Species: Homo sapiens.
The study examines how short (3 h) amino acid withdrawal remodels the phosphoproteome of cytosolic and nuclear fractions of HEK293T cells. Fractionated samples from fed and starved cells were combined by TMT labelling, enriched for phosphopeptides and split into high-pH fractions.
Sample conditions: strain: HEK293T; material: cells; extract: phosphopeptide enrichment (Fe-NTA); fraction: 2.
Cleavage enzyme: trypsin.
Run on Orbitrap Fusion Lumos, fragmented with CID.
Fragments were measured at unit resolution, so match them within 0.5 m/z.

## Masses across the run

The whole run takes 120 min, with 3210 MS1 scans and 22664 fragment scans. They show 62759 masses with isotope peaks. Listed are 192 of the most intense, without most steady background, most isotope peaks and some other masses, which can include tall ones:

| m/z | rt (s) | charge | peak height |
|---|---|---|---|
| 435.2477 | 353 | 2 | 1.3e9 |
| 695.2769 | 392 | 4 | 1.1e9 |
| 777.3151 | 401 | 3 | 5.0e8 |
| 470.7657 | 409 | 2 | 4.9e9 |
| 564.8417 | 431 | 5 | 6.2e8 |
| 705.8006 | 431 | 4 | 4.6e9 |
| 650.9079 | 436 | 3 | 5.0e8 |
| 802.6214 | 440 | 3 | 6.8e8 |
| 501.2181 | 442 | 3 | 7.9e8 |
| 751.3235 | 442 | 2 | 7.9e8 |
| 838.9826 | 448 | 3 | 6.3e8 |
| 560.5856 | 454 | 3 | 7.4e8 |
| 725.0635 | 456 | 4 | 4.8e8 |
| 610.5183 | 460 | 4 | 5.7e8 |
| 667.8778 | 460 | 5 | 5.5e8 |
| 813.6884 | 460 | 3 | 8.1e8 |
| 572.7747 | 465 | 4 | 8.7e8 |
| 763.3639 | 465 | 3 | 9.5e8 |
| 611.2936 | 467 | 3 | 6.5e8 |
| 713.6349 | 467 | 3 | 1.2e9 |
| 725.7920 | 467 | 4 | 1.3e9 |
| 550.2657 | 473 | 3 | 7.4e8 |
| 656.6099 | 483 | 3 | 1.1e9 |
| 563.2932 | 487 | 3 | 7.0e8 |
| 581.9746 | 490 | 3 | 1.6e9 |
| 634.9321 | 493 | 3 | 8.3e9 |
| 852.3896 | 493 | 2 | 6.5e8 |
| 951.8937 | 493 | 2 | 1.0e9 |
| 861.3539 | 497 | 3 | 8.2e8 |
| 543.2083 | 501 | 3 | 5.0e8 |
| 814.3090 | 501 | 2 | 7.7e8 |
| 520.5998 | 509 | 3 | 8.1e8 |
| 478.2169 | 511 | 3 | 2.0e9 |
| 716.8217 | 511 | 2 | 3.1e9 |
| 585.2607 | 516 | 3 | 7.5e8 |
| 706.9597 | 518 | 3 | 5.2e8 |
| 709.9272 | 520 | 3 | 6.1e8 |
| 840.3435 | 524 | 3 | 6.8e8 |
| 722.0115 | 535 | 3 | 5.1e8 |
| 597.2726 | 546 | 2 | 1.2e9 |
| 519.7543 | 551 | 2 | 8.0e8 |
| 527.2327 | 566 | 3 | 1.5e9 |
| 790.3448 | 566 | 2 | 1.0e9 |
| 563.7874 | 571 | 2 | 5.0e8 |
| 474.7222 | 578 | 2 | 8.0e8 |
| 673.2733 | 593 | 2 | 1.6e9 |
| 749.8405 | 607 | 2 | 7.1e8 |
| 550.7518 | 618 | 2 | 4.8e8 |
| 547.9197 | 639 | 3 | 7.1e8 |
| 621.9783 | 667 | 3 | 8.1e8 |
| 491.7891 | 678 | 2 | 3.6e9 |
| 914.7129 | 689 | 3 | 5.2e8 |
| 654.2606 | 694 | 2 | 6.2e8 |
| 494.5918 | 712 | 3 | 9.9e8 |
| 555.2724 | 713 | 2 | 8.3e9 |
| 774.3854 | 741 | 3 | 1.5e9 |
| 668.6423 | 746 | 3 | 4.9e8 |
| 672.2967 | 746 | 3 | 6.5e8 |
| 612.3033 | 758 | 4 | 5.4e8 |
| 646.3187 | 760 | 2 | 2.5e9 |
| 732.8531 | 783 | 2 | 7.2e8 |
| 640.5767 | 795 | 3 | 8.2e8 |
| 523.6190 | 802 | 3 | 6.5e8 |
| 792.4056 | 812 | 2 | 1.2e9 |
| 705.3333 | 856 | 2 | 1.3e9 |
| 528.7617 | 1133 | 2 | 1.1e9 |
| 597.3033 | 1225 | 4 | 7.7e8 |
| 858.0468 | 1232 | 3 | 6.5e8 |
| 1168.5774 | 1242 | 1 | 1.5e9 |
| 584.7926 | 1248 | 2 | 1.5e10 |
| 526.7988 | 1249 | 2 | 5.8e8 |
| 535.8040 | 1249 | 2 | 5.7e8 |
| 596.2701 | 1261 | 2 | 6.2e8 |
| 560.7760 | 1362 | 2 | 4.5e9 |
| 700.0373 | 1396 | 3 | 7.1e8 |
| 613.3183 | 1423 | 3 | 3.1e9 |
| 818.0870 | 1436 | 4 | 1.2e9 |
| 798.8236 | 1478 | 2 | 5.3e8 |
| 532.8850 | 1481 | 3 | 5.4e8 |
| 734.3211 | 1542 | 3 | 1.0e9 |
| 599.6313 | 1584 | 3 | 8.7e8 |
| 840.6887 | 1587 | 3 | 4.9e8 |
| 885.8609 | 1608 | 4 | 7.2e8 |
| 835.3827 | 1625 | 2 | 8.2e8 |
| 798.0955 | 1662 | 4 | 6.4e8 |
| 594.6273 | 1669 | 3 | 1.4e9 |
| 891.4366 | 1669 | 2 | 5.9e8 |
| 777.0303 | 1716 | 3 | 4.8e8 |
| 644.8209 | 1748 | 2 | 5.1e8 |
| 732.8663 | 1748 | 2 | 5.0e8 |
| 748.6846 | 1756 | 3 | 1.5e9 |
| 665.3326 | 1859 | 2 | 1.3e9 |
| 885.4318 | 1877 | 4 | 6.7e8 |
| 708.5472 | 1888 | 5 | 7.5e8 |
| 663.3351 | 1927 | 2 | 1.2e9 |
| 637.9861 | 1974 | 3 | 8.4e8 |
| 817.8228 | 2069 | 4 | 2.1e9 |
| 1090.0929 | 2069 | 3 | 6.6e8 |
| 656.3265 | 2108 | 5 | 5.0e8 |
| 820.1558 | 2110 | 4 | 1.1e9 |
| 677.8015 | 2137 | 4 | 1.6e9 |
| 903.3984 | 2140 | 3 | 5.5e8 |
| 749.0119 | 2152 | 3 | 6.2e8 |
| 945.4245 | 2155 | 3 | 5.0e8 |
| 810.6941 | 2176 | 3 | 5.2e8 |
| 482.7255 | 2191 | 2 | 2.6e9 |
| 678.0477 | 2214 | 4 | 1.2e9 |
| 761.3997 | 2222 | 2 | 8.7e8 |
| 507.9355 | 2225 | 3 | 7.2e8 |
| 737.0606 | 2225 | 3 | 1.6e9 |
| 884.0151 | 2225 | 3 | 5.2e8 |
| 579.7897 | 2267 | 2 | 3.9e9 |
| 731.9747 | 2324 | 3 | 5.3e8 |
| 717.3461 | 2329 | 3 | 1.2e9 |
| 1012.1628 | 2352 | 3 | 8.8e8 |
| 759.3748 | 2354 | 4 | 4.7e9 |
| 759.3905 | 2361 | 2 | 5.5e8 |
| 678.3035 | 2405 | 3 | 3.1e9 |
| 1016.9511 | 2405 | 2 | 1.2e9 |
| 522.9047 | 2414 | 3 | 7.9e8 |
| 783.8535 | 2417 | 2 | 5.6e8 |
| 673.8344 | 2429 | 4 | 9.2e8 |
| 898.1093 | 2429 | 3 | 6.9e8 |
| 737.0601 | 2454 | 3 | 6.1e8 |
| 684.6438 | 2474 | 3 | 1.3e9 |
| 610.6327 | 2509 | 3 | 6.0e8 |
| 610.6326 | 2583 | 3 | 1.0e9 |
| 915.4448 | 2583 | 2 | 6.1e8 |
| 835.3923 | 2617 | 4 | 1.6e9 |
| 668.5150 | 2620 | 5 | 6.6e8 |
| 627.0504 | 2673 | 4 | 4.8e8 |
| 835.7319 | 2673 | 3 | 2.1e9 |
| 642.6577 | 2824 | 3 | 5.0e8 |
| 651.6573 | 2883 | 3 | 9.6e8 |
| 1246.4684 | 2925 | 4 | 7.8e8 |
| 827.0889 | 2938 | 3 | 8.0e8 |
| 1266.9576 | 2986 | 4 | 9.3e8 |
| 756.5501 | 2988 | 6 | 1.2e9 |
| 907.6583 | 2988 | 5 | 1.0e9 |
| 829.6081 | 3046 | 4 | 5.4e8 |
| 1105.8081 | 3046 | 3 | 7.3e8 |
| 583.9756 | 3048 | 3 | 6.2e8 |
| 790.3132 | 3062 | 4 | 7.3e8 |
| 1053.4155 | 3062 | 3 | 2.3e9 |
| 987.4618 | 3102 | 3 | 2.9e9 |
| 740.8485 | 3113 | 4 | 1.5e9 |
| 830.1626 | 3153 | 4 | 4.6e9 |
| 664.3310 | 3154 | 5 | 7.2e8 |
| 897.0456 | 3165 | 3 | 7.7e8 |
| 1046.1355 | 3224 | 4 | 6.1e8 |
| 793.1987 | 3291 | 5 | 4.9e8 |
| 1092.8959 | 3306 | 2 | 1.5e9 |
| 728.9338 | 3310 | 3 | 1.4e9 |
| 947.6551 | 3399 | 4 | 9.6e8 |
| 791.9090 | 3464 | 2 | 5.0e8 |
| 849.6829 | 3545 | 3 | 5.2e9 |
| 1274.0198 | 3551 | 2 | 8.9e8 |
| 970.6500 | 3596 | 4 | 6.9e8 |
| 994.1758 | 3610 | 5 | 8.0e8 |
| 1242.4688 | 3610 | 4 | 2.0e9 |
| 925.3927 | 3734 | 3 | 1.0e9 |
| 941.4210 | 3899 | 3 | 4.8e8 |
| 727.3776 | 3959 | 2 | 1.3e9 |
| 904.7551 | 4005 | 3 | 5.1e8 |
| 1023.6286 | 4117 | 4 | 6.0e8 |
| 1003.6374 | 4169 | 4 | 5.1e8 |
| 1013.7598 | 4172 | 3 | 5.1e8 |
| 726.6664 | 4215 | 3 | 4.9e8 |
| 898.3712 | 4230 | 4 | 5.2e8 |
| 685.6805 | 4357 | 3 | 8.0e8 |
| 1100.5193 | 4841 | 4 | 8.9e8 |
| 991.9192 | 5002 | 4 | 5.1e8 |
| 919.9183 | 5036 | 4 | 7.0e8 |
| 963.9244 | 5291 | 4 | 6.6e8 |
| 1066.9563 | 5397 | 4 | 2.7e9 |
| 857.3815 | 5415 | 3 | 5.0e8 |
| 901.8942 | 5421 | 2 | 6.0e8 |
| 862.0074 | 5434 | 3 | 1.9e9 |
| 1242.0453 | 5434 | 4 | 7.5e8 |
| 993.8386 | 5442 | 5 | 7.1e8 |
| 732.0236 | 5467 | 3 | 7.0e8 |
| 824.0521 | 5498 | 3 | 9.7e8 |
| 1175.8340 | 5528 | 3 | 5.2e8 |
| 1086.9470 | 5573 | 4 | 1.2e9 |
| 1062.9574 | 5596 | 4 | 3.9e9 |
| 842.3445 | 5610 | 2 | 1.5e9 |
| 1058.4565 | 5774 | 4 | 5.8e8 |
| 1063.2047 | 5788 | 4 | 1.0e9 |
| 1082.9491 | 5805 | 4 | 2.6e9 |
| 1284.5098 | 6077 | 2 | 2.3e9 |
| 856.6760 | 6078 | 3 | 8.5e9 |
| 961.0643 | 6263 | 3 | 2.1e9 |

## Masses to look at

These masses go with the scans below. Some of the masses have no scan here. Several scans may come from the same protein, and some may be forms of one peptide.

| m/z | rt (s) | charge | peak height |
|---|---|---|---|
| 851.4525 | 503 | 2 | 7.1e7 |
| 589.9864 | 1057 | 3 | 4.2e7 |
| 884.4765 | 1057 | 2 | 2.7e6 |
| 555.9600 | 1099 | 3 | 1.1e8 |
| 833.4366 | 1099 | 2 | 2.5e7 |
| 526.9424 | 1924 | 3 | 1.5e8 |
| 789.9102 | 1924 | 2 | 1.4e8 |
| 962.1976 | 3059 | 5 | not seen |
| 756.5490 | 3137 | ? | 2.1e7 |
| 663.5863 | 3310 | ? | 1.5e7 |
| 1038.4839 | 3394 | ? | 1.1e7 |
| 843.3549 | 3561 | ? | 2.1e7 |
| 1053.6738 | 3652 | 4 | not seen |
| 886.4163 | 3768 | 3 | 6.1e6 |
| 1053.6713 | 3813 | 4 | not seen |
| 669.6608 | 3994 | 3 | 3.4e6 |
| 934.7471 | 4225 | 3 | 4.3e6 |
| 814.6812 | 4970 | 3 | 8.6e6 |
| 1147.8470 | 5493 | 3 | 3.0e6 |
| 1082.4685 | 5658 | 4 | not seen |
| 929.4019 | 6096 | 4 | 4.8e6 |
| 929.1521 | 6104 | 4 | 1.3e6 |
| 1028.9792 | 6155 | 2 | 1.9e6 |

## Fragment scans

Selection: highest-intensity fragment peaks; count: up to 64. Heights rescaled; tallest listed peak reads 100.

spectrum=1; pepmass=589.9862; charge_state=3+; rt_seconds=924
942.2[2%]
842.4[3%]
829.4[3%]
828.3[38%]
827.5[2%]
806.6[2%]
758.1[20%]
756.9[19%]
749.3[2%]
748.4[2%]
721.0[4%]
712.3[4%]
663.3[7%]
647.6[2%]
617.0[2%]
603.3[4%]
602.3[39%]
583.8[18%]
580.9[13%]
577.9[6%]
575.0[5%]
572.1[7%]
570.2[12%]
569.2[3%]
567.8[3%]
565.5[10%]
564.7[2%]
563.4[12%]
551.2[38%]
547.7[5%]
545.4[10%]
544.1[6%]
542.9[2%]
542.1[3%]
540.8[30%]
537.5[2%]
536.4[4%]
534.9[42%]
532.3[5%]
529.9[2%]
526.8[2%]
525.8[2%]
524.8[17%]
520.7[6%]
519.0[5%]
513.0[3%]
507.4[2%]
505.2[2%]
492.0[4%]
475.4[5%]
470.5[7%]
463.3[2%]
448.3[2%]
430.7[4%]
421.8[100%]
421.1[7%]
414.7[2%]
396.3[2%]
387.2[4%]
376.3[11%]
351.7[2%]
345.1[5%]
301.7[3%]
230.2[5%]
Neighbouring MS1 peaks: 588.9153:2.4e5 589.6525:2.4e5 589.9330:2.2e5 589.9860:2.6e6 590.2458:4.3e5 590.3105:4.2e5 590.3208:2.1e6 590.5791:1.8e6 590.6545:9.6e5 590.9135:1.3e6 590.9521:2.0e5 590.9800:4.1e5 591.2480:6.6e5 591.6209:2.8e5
Assigned peaks:
  376.3 y1 +K(tmt)
  505.2 y2 +E
  602.3 y3 +P
  828.3 y5 +PE
  414.7 y5++
  712.3 y8++ +K(tmt)AS(ph)
  345.1 b1 +(tmt)-D
  524.8 y7-H2O++
  663.3 y8-H3PO4++
  842.4 b4-H3PO4
  421.8 b4-H3PO4++
  470.5 b5-H3PO4++
  534.9 b6-H3PO4++
  583.8 b6++ or b7-H3PO4++
  603.3 y3 M+1
  829.4 y5 M+1
Top hit: (tmt)-DK(tmt)AS(ph)PEPEK(tmt)
Confidence in the match: confident
Also possible: none close

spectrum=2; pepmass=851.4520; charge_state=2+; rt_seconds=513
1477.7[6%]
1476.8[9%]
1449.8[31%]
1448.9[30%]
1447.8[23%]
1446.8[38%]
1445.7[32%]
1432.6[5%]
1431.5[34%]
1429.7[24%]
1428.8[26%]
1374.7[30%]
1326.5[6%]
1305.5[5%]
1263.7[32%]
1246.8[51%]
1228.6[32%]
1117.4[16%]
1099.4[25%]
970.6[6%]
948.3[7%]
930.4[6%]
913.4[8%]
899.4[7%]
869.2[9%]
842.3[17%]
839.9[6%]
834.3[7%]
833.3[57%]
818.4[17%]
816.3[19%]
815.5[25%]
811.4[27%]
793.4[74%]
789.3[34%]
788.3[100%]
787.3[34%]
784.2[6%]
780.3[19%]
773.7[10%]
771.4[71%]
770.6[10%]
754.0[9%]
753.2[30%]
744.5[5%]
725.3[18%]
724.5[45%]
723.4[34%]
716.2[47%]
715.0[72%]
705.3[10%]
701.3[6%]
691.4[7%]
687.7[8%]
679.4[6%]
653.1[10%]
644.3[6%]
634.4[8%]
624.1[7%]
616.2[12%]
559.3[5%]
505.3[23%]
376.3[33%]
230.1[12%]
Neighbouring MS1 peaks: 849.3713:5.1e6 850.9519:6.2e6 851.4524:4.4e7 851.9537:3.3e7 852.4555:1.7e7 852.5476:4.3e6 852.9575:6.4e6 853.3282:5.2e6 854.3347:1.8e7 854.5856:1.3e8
Assigned peaks:
  376.3 y1 +K(tmt)
  505.3 y2 +E
  634.4 y3 +E
  705.3 y4 +A
  833.3 y5 +Q
  869.2 b3 +(tmt)-S(ph)K(tmt)D
  1326.5 b7
  616.2 y3-H2O
  815.5 y5-H2O
  930.4 y6-H2O
  771.4 b3-H3PO4
  899.4 b4-H3PO4
  970.6 b5-H3PO4
  1228.6 b7-H3PO4
  842.3 p-H2O++
  834.3 y5 M+1
Top hit: (tmt)-S(ph)K(tmt)DQAEEK(tmt)
Confidence in the match: confident
Also possible: none close

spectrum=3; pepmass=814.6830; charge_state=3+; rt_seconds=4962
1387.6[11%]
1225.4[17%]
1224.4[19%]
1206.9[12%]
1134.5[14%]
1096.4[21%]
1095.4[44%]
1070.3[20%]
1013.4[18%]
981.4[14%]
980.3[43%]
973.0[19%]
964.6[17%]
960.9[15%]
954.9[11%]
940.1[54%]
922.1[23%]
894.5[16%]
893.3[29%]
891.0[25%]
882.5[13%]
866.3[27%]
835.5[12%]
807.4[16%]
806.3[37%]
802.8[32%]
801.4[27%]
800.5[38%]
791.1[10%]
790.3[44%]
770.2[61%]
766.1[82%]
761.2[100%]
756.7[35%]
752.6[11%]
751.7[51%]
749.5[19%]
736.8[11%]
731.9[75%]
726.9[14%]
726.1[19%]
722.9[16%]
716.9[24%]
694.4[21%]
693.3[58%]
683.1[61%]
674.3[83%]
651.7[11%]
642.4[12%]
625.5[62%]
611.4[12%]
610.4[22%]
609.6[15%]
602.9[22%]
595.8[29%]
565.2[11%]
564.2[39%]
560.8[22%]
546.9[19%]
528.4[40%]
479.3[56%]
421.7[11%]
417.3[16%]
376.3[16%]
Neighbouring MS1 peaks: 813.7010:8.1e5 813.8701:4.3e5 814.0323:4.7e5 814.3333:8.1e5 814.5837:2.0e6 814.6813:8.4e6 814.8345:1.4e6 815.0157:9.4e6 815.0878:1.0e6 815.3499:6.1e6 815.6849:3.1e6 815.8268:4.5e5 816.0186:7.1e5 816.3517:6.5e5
Assigned peaks:
  417.3 y3 +LER
  564.2 y4 +F
  693.3 y5 +E
  806.3 y6 +L
  893.3 y7 +S
  980.3 y8 +S
  1095.4 y9 +D
  1224.4 y10 +E
  1387.6 y11 +Y
  751.7 y12++ +D
  835.5 y13++ +S(ph)
  528.4 b6++
  609.6 b7++ +Y
  674.3 b8++ +E
  731.9 b9++ +D
  940.1 b13++
  1013.4 b14++ +F
  1070.3 b15++ +L
  1134.5 b16++ +E
  421.7 b5-H3PO4++
  479.3 b6-H3PO4++
  560.8 b7-H3PO4++
  625.5 b8-H3PO4++
  722.9 b9-H2O++
  726.1 b10-H3PO4++
  770.2 b11-H3PO4++
  866.3 b12-H2O++
  891.0 b13-H3PO4++
  964.6 b14-H3PO4++
  565.2 y4 M+1
  807.4 y6 M+1
  894.5 y7 M+1
  981.4 y8 M+1
  1096.4 y9 M+1
  1225.4 y10 M+1
Top hit: (tmt)-QHDYS(ph)DYEDSSLEFLER
Confidence in the match: confident
Also possible: none close

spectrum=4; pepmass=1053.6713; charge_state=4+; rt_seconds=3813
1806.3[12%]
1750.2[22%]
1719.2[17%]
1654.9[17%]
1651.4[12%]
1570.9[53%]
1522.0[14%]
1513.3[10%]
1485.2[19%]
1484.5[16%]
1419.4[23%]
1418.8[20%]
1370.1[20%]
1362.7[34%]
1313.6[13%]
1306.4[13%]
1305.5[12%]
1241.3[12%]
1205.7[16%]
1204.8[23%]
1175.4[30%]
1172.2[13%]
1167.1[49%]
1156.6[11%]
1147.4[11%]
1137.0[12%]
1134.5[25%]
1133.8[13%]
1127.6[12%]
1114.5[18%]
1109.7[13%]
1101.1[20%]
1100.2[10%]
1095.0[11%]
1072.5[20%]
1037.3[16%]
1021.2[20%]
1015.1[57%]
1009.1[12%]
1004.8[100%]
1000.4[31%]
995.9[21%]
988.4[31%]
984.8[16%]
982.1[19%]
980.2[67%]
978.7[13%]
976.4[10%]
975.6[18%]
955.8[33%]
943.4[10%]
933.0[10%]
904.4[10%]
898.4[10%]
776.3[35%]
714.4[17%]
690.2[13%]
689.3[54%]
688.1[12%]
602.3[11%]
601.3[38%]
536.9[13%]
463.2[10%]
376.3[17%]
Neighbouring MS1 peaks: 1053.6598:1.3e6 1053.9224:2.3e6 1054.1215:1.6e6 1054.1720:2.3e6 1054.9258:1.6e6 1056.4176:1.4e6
Assigned peaks:
  376.3 y1 +K(tmt)
  463.2 y2 +S
  689.3 y4 +PE
  776.3 y5 +S
  904.4 y6 +Q
  975.6 y7 +A
  1072.5 y8 +P
  536.9 y8++
  1241.3 b18++
  1362.7 b20++ +EI
  1419.4 b21++ +I
  1484.5 b22++ +M
  1513.3 b23++ +G
  1570.9 b24++ +D
  1654.9 b26++ +PA
  1127.6 b17-H3PO4++
  1313.6 b20-H3PO4++
  1370.1 b21-H3PO4++
  690.2 y4 M+1
  976.4 y7 M+1
Top hit: (tmt)-GAES(ph)ENEEES(ph)PRQES(ph)S(ph)GEEIIMGDPAQSPESK(tmt)
Confidence in the match: likely
Also possible: none close

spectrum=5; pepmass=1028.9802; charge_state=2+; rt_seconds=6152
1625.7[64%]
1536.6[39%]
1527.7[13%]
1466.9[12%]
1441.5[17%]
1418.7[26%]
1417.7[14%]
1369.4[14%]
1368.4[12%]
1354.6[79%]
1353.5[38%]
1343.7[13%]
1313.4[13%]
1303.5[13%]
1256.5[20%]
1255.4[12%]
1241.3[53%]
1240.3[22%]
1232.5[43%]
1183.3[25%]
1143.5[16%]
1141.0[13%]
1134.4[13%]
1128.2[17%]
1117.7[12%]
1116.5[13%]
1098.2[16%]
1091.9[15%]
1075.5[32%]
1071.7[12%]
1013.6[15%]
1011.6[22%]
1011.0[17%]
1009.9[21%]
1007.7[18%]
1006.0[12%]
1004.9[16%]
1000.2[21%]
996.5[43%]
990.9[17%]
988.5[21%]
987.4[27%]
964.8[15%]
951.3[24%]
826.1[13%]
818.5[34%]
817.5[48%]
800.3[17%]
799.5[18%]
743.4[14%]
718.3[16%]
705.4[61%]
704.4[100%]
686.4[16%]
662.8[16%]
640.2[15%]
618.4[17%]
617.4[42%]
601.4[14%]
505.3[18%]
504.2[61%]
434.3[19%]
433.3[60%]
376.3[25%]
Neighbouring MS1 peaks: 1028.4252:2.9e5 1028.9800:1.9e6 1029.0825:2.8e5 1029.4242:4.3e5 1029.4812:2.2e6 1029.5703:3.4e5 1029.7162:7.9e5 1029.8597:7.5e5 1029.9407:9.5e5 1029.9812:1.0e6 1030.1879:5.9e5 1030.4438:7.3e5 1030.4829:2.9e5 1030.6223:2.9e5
Assigned peaks:
  376.3 y1 +K(tmt)
  433.3 y2 +G
  504.2 y3 +A
  617.4 y4 +L
  704.4 y5 +S
  817.5 y6 +L
  1116.5 y9 +EGL
  1417.7 y12 +GED
  640.2 b5
  826.1 b7 +GE
  1240.3 b11
  1353.5 b12 +L
  686.4 y5-H2O
  799.5 y6-H2O
  1343.7 y11-NH3
  1255.4 b12-H3PO4
  434.3 y2 M+1
  505.3 y3 M+1
  618.4 y4 M+1
Top hit: (ac)-SDS(ph)DLGEDEGLLSLAGK(tmt)
Confidence in the match: possible
Also possible: (ac)-S(ph)DSDLGEDEGLLSLAGK(tmt), possible

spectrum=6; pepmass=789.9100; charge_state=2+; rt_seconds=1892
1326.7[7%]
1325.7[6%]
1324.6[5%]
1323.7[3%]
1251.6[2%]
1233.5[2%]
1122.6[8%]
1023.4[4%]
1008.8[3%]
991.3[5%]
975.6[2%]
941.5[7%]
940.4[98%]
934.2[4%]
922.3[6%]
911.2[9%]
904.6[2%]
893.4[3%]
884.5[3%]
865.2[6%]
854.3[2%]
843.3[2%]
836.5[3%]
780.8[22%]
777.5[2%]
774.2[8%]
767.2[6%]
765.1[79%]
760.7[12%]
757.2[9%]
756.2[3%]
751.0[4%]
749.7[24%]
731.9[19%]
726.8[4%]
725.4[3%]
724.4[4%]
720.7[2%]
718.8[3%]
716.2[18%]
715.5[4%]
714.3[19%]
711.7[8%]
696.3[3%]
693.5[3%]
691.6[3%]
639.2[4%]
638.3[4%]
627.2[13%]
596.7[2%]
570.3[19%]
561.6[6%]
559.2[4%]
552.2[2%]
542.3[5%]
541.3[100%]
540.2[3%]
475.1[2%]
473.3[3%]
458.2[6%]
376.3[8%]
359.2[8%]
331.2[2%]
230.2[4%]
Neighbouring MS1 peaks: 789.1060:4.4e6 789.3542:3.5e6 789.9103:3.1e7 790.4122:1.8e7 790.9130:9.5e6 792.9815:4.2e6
Assigned peaks:
  473.3 y2 +PK(tmt)
  570.3 y3 +P
  627.2 y4 +G
  714.3 y5 +S
  843.3 y6 +E
  940.4 y7 +P
  458.2 b2 +(tmt)-EV
  639.2 b3 +T(ph)
  865.2 b5 +PE
  552.2 y3-H2O
  696.3 y5-H2O
  1023.4 y8-H3PO4
  1122.6 y9-H3PO4
  541.3 b3-H3PO4
  638.3 b4-H3PO4
  767.2 b5-H3PO4
  854.3 b6-H3PO4
  934.2 b6-H2O
  911.2 b7-H3PO4
  991.3 b7-H2O
  331.2 a1
  359.2 b1 or y1-NH3
  780.8 p-H2O++
  542.3 b3-H3PO4 M+1
  941.5 y7 M+1
Top hit: (tmt)-EVT(ph)PESGPPK(tmt)
Confidence in the match: confident
Also possible: none close

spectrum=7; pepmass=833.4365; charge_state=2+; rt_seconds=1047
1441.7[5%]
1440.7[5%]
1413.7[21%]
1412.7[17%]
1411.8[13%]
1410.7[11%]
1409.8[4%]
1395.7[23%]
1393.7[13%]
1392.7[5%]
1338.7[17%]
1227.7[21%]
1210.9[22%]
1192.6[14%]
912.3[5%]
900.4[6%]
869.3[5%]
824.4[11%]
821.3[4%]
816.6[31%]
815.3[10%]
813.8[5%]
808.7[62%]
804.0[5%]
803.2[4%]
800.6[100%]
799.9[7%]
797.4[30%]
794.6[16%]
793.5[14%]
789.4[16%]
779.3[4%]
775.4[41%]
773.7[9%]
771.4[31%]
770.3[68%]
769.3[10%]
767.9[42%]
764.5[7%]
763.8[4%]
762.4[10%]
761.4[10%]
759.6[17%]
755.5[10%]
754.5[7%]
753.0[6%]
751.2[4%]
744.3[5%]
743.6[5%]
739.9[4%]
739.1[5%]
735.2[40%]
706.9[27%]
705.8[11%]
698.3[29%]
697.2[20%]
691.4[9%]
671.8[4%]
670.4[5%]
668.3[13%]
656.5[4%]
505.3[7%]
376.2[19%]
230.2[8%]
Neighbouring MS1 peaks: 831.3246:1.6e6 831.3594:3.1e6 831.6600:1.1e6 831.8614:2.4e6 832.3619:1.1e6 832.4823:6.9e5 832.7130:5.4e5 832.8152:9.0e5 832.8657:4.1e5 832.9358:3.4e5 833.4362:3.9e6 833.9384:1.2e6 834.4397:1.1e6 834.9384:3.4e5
Assigned peaks:
  376.2 y1 +K(tmt)
  505.3 y2 +E
  668.3 y3 +Y
  797.4 y4 +E
  912.3 y5 +D
  754.5 b2 +(tmt)-S(ph)K(tmt)
  869.3 b3 +D
  779.3 y4-H2O
  656.5 b2-H3PO4
  900.4 b4-H3PO4
  1192.6 b6-H3PO4
  824.4 p-H2O++
Top hit: (tmt)-S(ph)K(tmt)DEYEK(tmt)
Confidence in the match: probable
Also possible: none close

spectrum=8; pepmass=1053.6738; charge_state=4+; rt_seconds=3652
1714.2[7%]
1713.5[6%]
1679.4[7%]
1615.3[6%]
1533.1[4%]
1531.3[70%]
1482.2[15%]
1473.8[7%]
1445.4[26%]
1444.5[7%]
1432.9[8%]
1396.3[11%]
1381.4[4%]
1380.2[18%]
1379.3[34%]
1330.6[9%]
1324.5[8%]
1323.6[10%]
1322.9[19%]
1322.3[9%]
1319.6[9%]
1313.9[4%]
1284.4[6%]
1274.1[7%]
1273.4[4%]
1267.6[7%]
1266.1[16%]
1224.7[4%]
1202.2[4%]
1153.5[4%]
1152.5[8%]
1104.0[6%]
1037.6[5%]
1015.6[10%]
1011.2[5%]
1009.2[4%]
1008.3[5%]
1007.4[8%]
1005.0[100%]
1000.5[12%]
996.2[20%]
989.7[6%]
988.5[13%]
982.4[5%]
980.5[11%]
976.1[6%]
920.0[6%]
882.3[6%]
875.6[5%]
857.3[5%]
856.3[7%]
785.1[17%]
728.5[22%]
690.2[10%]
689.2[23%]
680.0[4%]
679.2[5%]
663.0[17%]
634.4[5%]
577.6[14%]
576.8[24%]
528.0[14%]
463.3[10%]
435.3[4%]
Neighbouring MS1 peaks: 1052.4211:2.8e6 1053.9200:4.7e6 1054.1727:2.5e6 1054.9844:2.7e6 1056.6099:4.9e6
Assigned peaks:
  463.3 y2 +SK(tmt)
  689.2 y4 +PE
  1152.5 y8
  576.8 y8++
  1267.6 y9 +D
  634.4 y9++
  663.0 y10++ +G
  728.5 y11++ +M
  785.1 y12++ +I
  1284.4 b9
  1266.1 b19++
  1322.9 b20++ +I
  1379.3 b21++ +I
  1444.5 b22++ +M
  1037.6 y7-H2O
  528.0 y8-H3PO4++
  679.2 y11-H3PO4++
  1323.6 y21-H2O++
  976.1 b15-H3PO4++
  1273.4 b20-H3PO4++
  1713.5 b28-H3PO4++
  690.2 y4 M+1
  1153.5 y8 M+1
Top hit: (tmt)-GAES(ph)ENEEES(ph)PRQESS(ph)GEEIIMGDPAQS(ph)PESK(tmt)
Confidence in the match: possible
Also possible: (tmt)-GAES(ph)ENEEES(ph)PRQES(ph)SGEEIIMGDPAQS(ph)PESK(tmt), unlikely; (tmt)-GAES(ph)ENEEESPRQES(ph)S(ph)GEEIIMGDPAQS(ph)PESK(tmt), unlikely; (tmt)-GAESENEEES(ph)PRQES(ph)S(ph)GEEIIMGDPAQS(ph)PESK(tmt), unlikely

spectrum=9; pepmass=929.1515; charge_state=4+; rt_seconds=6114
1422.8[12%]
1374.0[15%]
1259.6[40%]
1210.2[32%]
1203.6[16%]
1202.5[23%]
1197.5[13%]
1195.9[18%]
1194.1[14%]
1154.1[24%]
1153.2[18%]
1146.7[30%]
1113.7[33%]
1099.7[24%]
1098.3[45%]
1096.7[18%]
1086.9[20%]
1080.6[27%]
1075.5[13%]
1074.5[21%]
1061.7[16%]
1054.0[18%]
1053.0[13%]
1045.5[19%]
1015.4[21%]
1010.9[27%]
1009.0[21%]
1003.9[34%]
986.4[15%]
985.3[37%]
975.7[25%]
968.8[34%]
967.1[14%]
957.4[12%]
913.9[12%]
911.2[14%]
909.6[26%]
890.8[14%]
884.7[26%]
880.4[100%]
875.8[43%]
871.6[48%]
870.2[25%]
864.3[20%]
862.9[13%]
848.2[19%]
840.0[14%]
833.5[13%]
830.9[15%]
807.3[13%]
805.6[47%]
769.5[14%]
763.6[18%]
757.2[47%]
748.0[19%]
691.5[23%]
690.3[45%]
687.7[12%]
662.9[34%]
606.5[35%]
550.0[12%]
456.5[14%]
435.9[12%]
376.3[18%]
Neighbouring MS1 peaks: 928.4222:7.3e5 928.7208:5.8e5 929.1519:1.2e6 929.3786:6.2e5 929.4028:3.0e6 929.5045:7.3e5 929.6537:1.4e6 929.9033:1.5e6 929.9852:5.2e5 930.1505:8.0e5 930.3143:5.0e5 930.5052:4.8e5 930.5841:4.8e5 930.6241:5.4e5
Assigned peaks:
  757.2 y7
  870.2 y8 +L
  985.3 y9 +D
  1098.3 y10 +I
  550.0 y10++
  1197.5 y11 +V
  1053.0 y18++
  1195.9 y21++ +GLD
  913.9 y24+++ +VHL
  690.3 b4
  1074.5 b8
  606.5 b9++ +H
  662.9 b10++ +L
  748.0 b12++ +GL
  805.6 b13++ +D
  1202.5 b19++
  1422.8 b23++
  862.9 y16-H3PO4++
  1003.9 y18-H3PO4++
  1146.7 y21-H3PO4++
  957.4 b7-H2O
  840.0 b14-H3PO4++
  1045.5 b17-H3PO4++
  1210.2 b20-H3PO4++
  986.4 y9 M+1
  1075.5 b8 M+1
Top hit: (tmt)-DETDSPTVHLGLDS(ph)DS(ph)ESELVIDLGEDHSGR
Confidence in the match: likely
Also possible: (tmt)-DETDSPTVHLGLDS(ph)DSES(ph)ELVIDLGEDHSGR, unlikely; (tmt)-DETDSPTVHLGLDSDS(ph)ES(ph)ELVIDLGEDHSGR, unlikely

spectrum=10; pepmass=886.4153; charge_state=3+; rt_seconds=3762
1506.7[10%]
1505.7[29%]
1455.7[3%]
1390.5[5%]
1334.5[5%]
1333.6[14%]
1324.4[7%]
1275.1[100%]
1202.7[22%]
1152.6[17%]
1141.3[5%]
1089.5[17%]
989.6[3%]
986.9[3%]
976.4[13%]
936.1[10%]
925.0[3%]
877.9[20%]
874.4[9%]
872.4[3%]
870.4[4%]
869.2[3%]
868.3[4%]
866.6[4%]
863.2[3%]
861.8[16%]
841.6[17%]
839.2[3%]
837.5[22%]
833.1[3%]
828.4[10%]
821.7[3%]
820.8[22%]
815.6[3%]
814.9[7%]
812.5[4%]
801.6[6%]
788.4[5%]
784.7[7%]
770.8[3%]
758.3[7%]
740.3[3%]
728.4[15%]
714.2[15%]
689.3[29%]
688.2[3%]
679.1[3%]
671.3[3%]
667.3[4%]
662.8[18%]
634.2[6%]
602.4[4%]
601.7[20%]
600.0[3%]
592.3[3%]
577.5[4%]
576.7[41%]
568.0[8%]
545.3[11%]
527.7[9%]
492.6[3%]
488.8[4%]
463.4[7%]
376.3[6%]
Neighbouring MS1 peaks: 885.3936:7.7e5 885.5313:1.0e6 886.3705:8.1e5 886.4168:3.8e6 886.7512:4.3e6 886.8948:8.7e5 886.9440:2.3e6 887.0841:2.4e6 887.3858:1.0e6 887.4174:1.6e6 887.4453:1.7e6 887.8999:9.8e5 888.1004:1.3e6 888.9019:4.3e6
Assigned peaks:
  376.3 y1 +K(tmt)
  463.4 y2 +S
  592.3 y3 +E
  689.3 y4 +P
  1152.6 y8
  576.7 y8++
  1324.4 y10 +GD
  662.8 y10++
  1455.7 y11 +M
  728.4 y11++
  841.6 y13++ +II
  976.4 b7
  1089.5 b8 +I
  545.3 b8++
  1202.7 b9 +I
  1333.6 b10 +M
  667.3 b10++
  1390.5 b11 +G
  1505.7 b12 +D
  837.5 b14++ +PA
  758.3 y5-H3PO4
  527.7 y8-H3PO4++
  828.4 b14-H2O++
  936.1 b16-H3PO4++
  1334.5 b10 M+1
  1506.7 b12 M+1
Top hit: (tmt)-QESSGEEIIMGDPAQS(ph)PESK(tmt)
Confidence in the match: confident
Also possible: none close

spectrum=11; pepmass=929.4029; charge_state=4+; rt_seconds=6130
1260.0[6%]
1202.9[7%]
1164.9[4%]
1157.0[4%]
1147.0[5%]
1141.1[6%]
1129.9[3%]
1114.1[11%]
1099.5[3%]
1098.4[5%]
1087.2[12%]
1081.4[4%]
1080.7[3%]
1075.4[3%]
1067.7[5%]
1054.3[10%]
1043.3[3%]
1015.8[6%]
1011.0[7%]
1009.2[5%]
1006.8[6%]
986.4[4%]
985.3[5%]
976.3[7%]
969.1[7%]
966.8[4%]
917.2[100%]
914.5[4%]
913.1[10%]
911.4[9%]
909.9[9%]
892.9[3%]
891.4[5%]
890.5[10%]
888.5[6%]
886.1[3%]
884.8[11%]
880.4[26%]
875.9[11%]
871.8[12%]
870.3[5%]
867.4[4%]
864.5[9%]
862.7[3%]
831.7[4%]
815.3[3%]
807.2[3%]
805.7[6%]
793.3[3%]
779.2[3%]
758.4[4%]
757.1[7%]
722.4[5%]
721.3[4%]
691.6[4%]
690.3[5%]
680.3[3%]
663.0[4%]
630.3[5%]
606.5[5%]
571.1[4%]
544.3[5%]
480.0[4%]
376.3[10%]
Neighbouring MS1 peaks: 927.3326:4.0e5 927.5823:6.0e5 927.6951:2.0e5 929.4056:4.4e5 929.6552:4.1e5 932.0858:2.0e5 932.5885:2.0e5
Assigned peaks:
  571.1 y5
  870.3 y8 +LGE
  985.3 y9 +D
  1098.4 y10 +I
  871.8 y16++
  1087.2 y20++
  690.3 b4
  722.4 b11-H3PO4++
  1099.5 y10 M+1
Top hit: (tmt)-DETDS(ph)PT(ph)VHLGLDSDSESELVIDLGEDHSGR isolated at M+1
Confidence in the match: unlikely
Also possible: (tmt)-DETDSPTVHLGLDS(ph)DSES(ph)ELVIDLGEDHSGR isolated at M+1, unlikely; (tmt)-DETDS(ph)PTVHLGLDS(ph)DSESELVIDLGEDHSGR isolated at M+1, unlikely; (tmt)-DETDSPTVHLGLDSDS(ph)ES(ph)ELVIDLGEDHSGR isolated at M+1, unlikely

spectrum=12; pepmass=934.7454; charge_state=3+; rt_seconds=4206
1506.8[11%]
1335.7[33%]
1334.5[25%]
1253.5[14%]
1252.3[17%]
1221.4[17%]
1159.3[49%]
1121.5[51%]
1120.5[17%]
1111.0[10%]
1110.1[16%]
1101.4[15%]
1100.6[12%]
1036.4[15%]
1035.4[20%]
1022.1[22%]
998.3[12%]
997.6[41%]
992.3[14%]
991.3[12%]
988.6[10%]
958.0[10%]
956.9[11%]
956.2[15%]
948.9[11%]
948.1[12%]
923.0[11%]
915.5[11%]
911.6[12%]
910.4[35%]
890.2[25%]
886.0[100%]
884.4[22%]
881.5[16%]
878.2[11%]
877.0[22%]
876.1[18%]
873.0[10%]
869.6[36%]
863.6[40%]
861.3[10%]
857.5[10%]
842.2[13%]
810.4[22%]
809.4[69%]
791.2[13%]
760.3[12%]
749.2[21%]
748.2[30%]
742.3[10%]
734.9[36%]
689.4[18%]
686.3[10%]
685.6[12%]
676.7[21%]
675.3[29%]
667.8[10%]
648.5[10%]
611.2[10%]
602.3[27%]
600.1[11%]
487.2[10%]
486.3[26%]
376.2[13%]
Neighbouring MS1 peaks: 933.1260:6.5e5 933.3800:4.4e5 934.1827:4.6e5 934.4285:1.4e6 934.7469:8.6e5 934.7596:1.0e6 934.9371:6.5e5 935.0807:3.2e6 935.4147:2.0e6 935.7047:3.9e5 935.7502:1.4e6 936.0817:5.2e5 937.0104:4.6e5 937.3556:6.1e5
Assigned peaks:
  376.2 y1 +K(tmt)
  675.3 y4 +PSD
  842.2 y5 +S(ph)
  734.9 y11++
  791.2 y12++ +I
  884.4 y13++ +W
  997.6 y15++ +PE
  1159.3 y18++ +PPE
  486.3 b2 +(tmt)-QQ
  809.4 b5 +PPE
  1035.4 b7 +PE
  1334.5 b9 +WI
  1506.8 b11 +GD
  1221.4 y8-H2O
  742.3 y12-H3PO4++
  881.5 b14-H3PO4++
  487.2 b2 M+1
  810.4 b5 M+1
  1036.4 b7 M+1
Top hit: (tmt)-QQPPEPEWIGDGES(ph)TS(ph)PSDK(tmt)
Confidence in the match: likely
Also possible: (tmt)-QQPPEPEWIGDGEST(ph)S(ph)PSDK(tmt), unlikely

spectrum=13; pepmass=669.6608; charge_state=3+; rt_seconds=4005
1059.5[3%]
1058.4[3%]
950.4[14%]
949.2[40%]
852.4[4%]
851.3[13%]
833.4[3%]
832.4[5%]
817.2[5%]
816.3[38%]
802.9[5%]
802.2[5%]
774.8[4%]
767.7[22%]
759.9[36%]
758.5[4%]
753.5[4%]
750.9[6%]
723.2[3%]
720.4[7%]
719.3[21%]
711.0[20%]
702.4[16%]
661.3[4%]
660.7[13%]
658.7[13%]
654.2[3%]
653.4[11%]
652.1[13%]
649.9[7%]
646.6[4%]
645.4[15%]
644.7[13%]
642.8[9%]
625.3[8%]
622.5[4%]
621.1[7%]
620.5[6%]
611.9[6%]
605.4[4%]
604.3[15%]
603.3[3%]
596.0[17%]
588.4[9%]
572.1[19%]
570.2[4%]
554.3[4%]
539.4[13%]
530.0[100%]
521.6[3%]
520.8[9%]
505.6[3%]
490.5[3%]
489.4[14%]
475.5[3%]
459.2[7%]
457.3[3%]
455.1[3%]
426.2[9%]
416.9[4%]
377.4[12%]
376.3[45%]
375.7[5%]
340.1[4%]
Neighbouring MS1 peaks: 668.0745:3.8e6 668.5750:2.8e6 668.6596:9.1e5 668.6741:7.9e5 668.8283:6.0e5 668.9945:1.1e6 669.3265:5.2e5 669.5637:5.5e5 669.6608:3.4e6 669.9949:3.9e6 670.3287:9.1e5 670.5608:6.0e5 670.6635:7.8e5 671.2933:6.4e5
Assigned peaks:
  376.3 y1 +K(tmt)
  620.5 y3 +PF
  949.2 y6 +DDV
  475.5 y6++
  539.4 y7++ +Q
  1058.4 b6
  530.0 b6++
  644.7 b8++ +DD
  603.3 y3-NH3
  702.4 y4-NH3
  832.4 b5-H3PO4
  520.8 b6-H2O++
  645.4 b9-H3PO4++
  767.7 b11-H3PO4++
  596.0 y8++ or b8-H3PO4++
  719.3 y4 or b4-H3PO4
  816.3 b11++ or y11++
  377.4 y1 M+1
  950.4 y6 M+1
Top hit: (tmt)-M(ox)IC(cam)S(ph)IQDDVPFK(tmt)
Confidence in the match: likely
Also possible: none close

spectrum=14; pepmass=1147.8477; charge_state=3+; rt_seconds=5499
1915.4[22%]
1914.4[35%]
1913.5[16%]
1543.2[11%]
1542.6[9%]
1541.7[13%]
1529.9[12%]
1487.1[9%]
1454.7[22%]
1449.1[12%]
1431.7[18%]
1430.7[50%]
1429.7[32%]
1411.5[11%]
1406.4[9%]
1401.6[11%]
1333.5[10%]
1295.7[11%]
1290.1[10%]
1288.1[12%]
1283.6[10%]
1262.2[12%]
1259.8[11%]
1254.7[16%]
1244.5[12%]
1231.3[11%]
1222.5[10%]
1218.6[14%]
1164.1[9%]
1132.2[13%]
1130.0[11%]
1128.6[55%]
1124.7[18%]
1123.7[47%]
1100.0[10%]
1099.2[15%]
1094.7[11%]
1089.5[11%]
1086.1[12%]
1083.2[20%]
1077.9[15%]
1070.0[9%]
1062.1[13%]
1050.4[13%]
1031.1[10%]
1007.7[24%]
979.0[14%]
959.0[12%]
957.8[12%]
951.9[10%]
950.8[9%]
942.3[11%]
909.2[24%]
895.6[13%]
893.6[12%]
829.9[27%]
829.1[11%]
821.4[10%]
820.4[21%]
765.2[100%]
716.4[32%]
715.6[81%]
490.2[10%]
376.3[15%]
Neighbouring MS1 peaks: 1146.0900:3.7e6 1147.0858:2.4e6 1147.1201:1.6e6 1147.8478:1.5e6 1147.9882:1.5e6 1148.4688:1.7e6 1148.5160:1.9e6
Assigned peaks:
  376.3 y1 +K(tmt)
  820.4 y5
  1429.7 y11
  715.6 y11++
  765.2 y12++ +V
  829.9 y13++ +E
  893.6 y15++ +GA
  950.8 y16++ +D
  1449.1 y24++
  1262.2 b21++
  957.8 b15++ or b16-H3PO4++
  1218.6 y9 or b20++
  821.4 y5 M+1
Top hit: (tmt)-ADEEEEVS(ph)DEVDGAEVPNPDSVTDDLK(tmt)
Confidence in the match: probable
Also possible: none close

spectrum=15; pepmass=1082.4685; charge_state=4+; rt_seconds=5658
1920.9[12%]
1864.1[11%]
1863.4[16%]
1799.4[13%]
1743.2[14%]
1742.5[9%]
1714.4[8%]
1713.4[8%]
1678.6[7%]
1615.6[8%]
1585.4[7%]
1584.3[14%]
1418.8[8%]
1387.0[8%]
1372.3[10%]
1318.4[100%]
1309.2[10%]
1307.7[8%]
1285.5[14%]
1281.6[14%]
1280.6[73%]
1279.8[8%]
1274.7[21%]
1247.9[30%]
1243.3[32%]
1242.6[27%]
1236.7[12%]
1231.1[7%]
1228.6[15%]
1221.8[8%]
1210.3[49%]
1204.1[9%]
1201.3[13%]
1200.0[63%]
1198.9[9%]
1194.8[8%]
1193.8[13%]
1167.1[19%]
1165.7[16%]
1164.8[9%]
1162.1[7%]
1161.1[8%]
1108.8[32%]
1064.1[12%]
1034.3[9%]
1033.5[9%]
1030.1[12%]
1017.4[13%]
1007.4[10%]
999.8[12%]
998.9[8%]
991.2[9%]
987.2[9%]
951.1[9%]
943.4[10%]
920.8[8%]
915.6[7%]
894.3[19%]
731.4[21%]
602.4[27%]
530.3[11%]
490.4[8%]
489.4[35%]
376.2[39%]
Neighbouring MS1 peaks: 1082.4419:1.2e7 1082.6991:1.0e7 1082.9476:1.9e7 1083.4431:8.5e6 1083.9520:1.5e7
Assigned peaks: -
Top hit: no confident match

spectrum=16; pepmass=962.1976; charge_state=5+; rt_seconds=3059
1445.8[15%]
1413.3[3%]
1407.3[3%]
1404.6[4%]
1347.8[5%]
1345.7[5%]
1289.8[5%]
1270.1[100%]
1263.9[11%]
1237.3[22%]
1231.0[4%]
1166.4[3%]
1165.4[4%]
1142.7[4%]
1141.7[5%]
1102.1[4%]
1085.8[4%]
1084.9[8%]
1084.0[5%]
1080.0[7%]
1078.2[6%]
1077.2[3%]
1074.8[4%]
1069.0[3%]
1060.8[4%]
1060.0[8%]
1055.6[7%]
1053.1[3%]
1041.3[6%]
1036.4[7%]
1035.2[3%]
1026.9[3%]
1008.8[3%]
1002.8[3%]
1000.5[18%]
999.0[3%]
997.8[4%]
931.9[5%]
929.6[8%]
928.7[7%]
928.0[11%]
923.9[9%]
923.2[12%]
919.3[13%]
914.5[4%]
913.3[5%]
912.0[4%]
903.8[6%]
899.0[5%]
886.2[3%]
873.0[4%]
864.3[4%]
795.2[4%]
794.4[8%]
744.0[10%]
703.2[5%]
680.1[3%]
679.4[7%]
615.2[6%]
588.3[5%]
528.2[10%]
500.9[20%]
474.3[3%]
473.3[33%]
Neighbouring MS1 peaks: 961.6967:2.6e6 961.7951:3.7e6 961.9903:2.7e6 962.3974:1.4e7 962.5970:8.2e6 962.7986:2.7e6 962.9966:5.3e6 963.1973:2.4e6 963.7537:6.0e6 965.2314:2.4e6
Assigned peaks:
  473.3 y2 +PK(tmt)
  588.3 y3 +D
  703.2 y4 +D
  1000.5 y7 +PEA
  500.9 y7++
  744.0 y9++ +EK(tmt)
  794.4 y10++ +T
  1036.4 b8
  1165.4 b9 +E
  1141.7 b18++
  1404.6 b22++
  1413.3 b23-H3PO4++
  474.3 y2 M+1
  1166.4 b9 M+1
Top hit: (tmt)-LGGDEDGYEEEEDENSRQS(ph)EDDDS(ph)ETEK(tmt)PEADDPK(tmt) isolated at M+1
Confidence in the match: possible
Also possible: (tmt)-LGGDEDGYEEEEDENS(ph)RQSEDDDS(ph)ETEK(tmt)PEADDPK(tmt) isolated at M+1, unlikely; (tmt)-LGGDEDGYEEEEDENS(ph)RQS(ph)EDDDSETEK(tmt)PEADDPK(tmt) isolated at M+1, unlikely; (tmt)-LGGDEDGYEEEEDENSRQS(ph)EDDDSET(ph)EK(tmt)PEADDPK(tmt) isolated at M+1, unlikely

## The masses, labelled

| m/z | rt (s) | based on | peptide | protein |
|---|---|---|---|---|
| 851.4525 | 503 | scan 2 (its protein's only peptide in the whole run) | (tmt)-S(ph)K(tmt)DQAEEK(tmt) | SRSF4 (rests on one peptide) |
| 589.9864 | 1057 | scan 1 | (tmt)-DK(tmt)AS(ph)PEPEK(tmt) | ZMYND8 |
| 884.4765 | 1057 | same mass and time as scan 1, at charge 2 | (tmt)-DK(tmt)AS(ph)PEPEK(tmt) | ZMYND8 |
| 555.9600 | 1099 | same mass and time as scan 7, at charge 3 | (tmt)-S(ph)K(tmt)DEYEK(tmt) | SRSF6 |
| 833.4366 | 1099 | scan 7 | (tmt)-S(ph)K(tmt)DEYEK(tmt) | SRSF6 |
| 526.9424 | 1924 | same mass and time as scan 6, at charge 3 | (tmt)-EVT(ph)PESGPPK(tmt) | NOP2 |
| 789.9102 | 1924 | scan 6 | (tmt)-EVT(ph)PESGPPK(tmt) | NOP2 |
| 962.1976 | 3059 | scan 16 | (tmt)-LGGDEDGYEEEEDENSRQS(ph)EDDDS(ph)ETEK(tmt)PEADDPK(tmt) isolated at M+1 (site uncertain) | SAP30BP |
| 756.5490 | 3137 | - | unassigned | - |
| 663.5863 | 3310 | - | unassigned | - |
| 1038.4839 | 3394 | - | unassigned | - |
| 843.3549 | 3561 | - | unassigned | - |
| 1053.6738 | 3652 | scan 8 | (tmt)-GAES(ph)ENEEES(ph)PRQESS(ph)GEEIIMGDPAQS(ph)PESK(tmt) (site uncertain) | ZNF629 |
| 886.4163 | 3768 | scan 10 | (tmt)-QESSGEEIIMGDPAQS(ph)PESK(tmt) | ZNF629 |
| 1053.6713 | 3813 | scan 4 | (tmt)-GAES(ph)ENEEES(ph)PRQES(ph)S(ph)GEEIIMGDPAQSPESK(tmt) (uncertain) | ZNF629, if the peptide is right |
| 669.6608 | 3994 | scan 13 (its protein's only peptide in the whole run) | (tmt)-M(ox)IC(cam)S(ph)IQDDVPFK(tmt) (uncertain) | PCDHB15, if the peptide is right (rests on one peptide) |
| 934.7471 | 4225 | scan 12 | (tmt)-QQPPEPEWIGDGES(ph)TS(ph)PSDK(tmt) (site uncertain) | ABCF1 |
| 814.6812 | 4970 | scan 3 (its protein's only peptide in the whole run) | (tmt)-QHDYS(ph)DYEDSSLEFLER | PHF20L1 (rests on one peptide) |
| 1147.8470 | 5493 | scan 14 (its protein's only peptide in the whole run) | (tmt)-ADEEEEVS(ph)DEVDGAEVPNPDSVTDDLK(tmt) | KDM4C (rests on one peptide) |
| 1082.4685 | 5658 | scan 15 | unassigned | - |
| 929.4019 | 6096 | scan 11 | (tmt)-DETDS(ph)PT(ph)VHLGLDSDSESELVIDLGEDHSGR isolated at M+1 (only a guess) | ZMYND8, if the peptide is right |
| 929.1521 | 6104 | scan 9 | (tmt)-DETDSPTVHLGLDS(ph)DS(ph)ESELVIDLGEDHSGR (site uncertain) | ZMYND8 |
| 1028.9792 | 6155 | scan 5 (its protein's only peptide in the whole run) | (ac)-SDS(ph)DLGEDEGLLSLAGK(tmt) (site uncertain) | TGIF2 (rests on one peptide) |

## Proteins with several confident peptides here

- Scans 1 and 9: 2 peptides of MYND-type zinc finger-containing chromatin reader ZMYND8 (ZMYND8, Q9ULU4). These scans cover residues 665-673 and 694-724 of its 1186 residues. Scan 11 may belong here too.
- Scans 8 and 10: 2 peptides of Zinc finger protein 629 (ZNF629, Q9UEG4). These scans cover residues 25-56 of its 869 residues. Scan 4 may belong here too.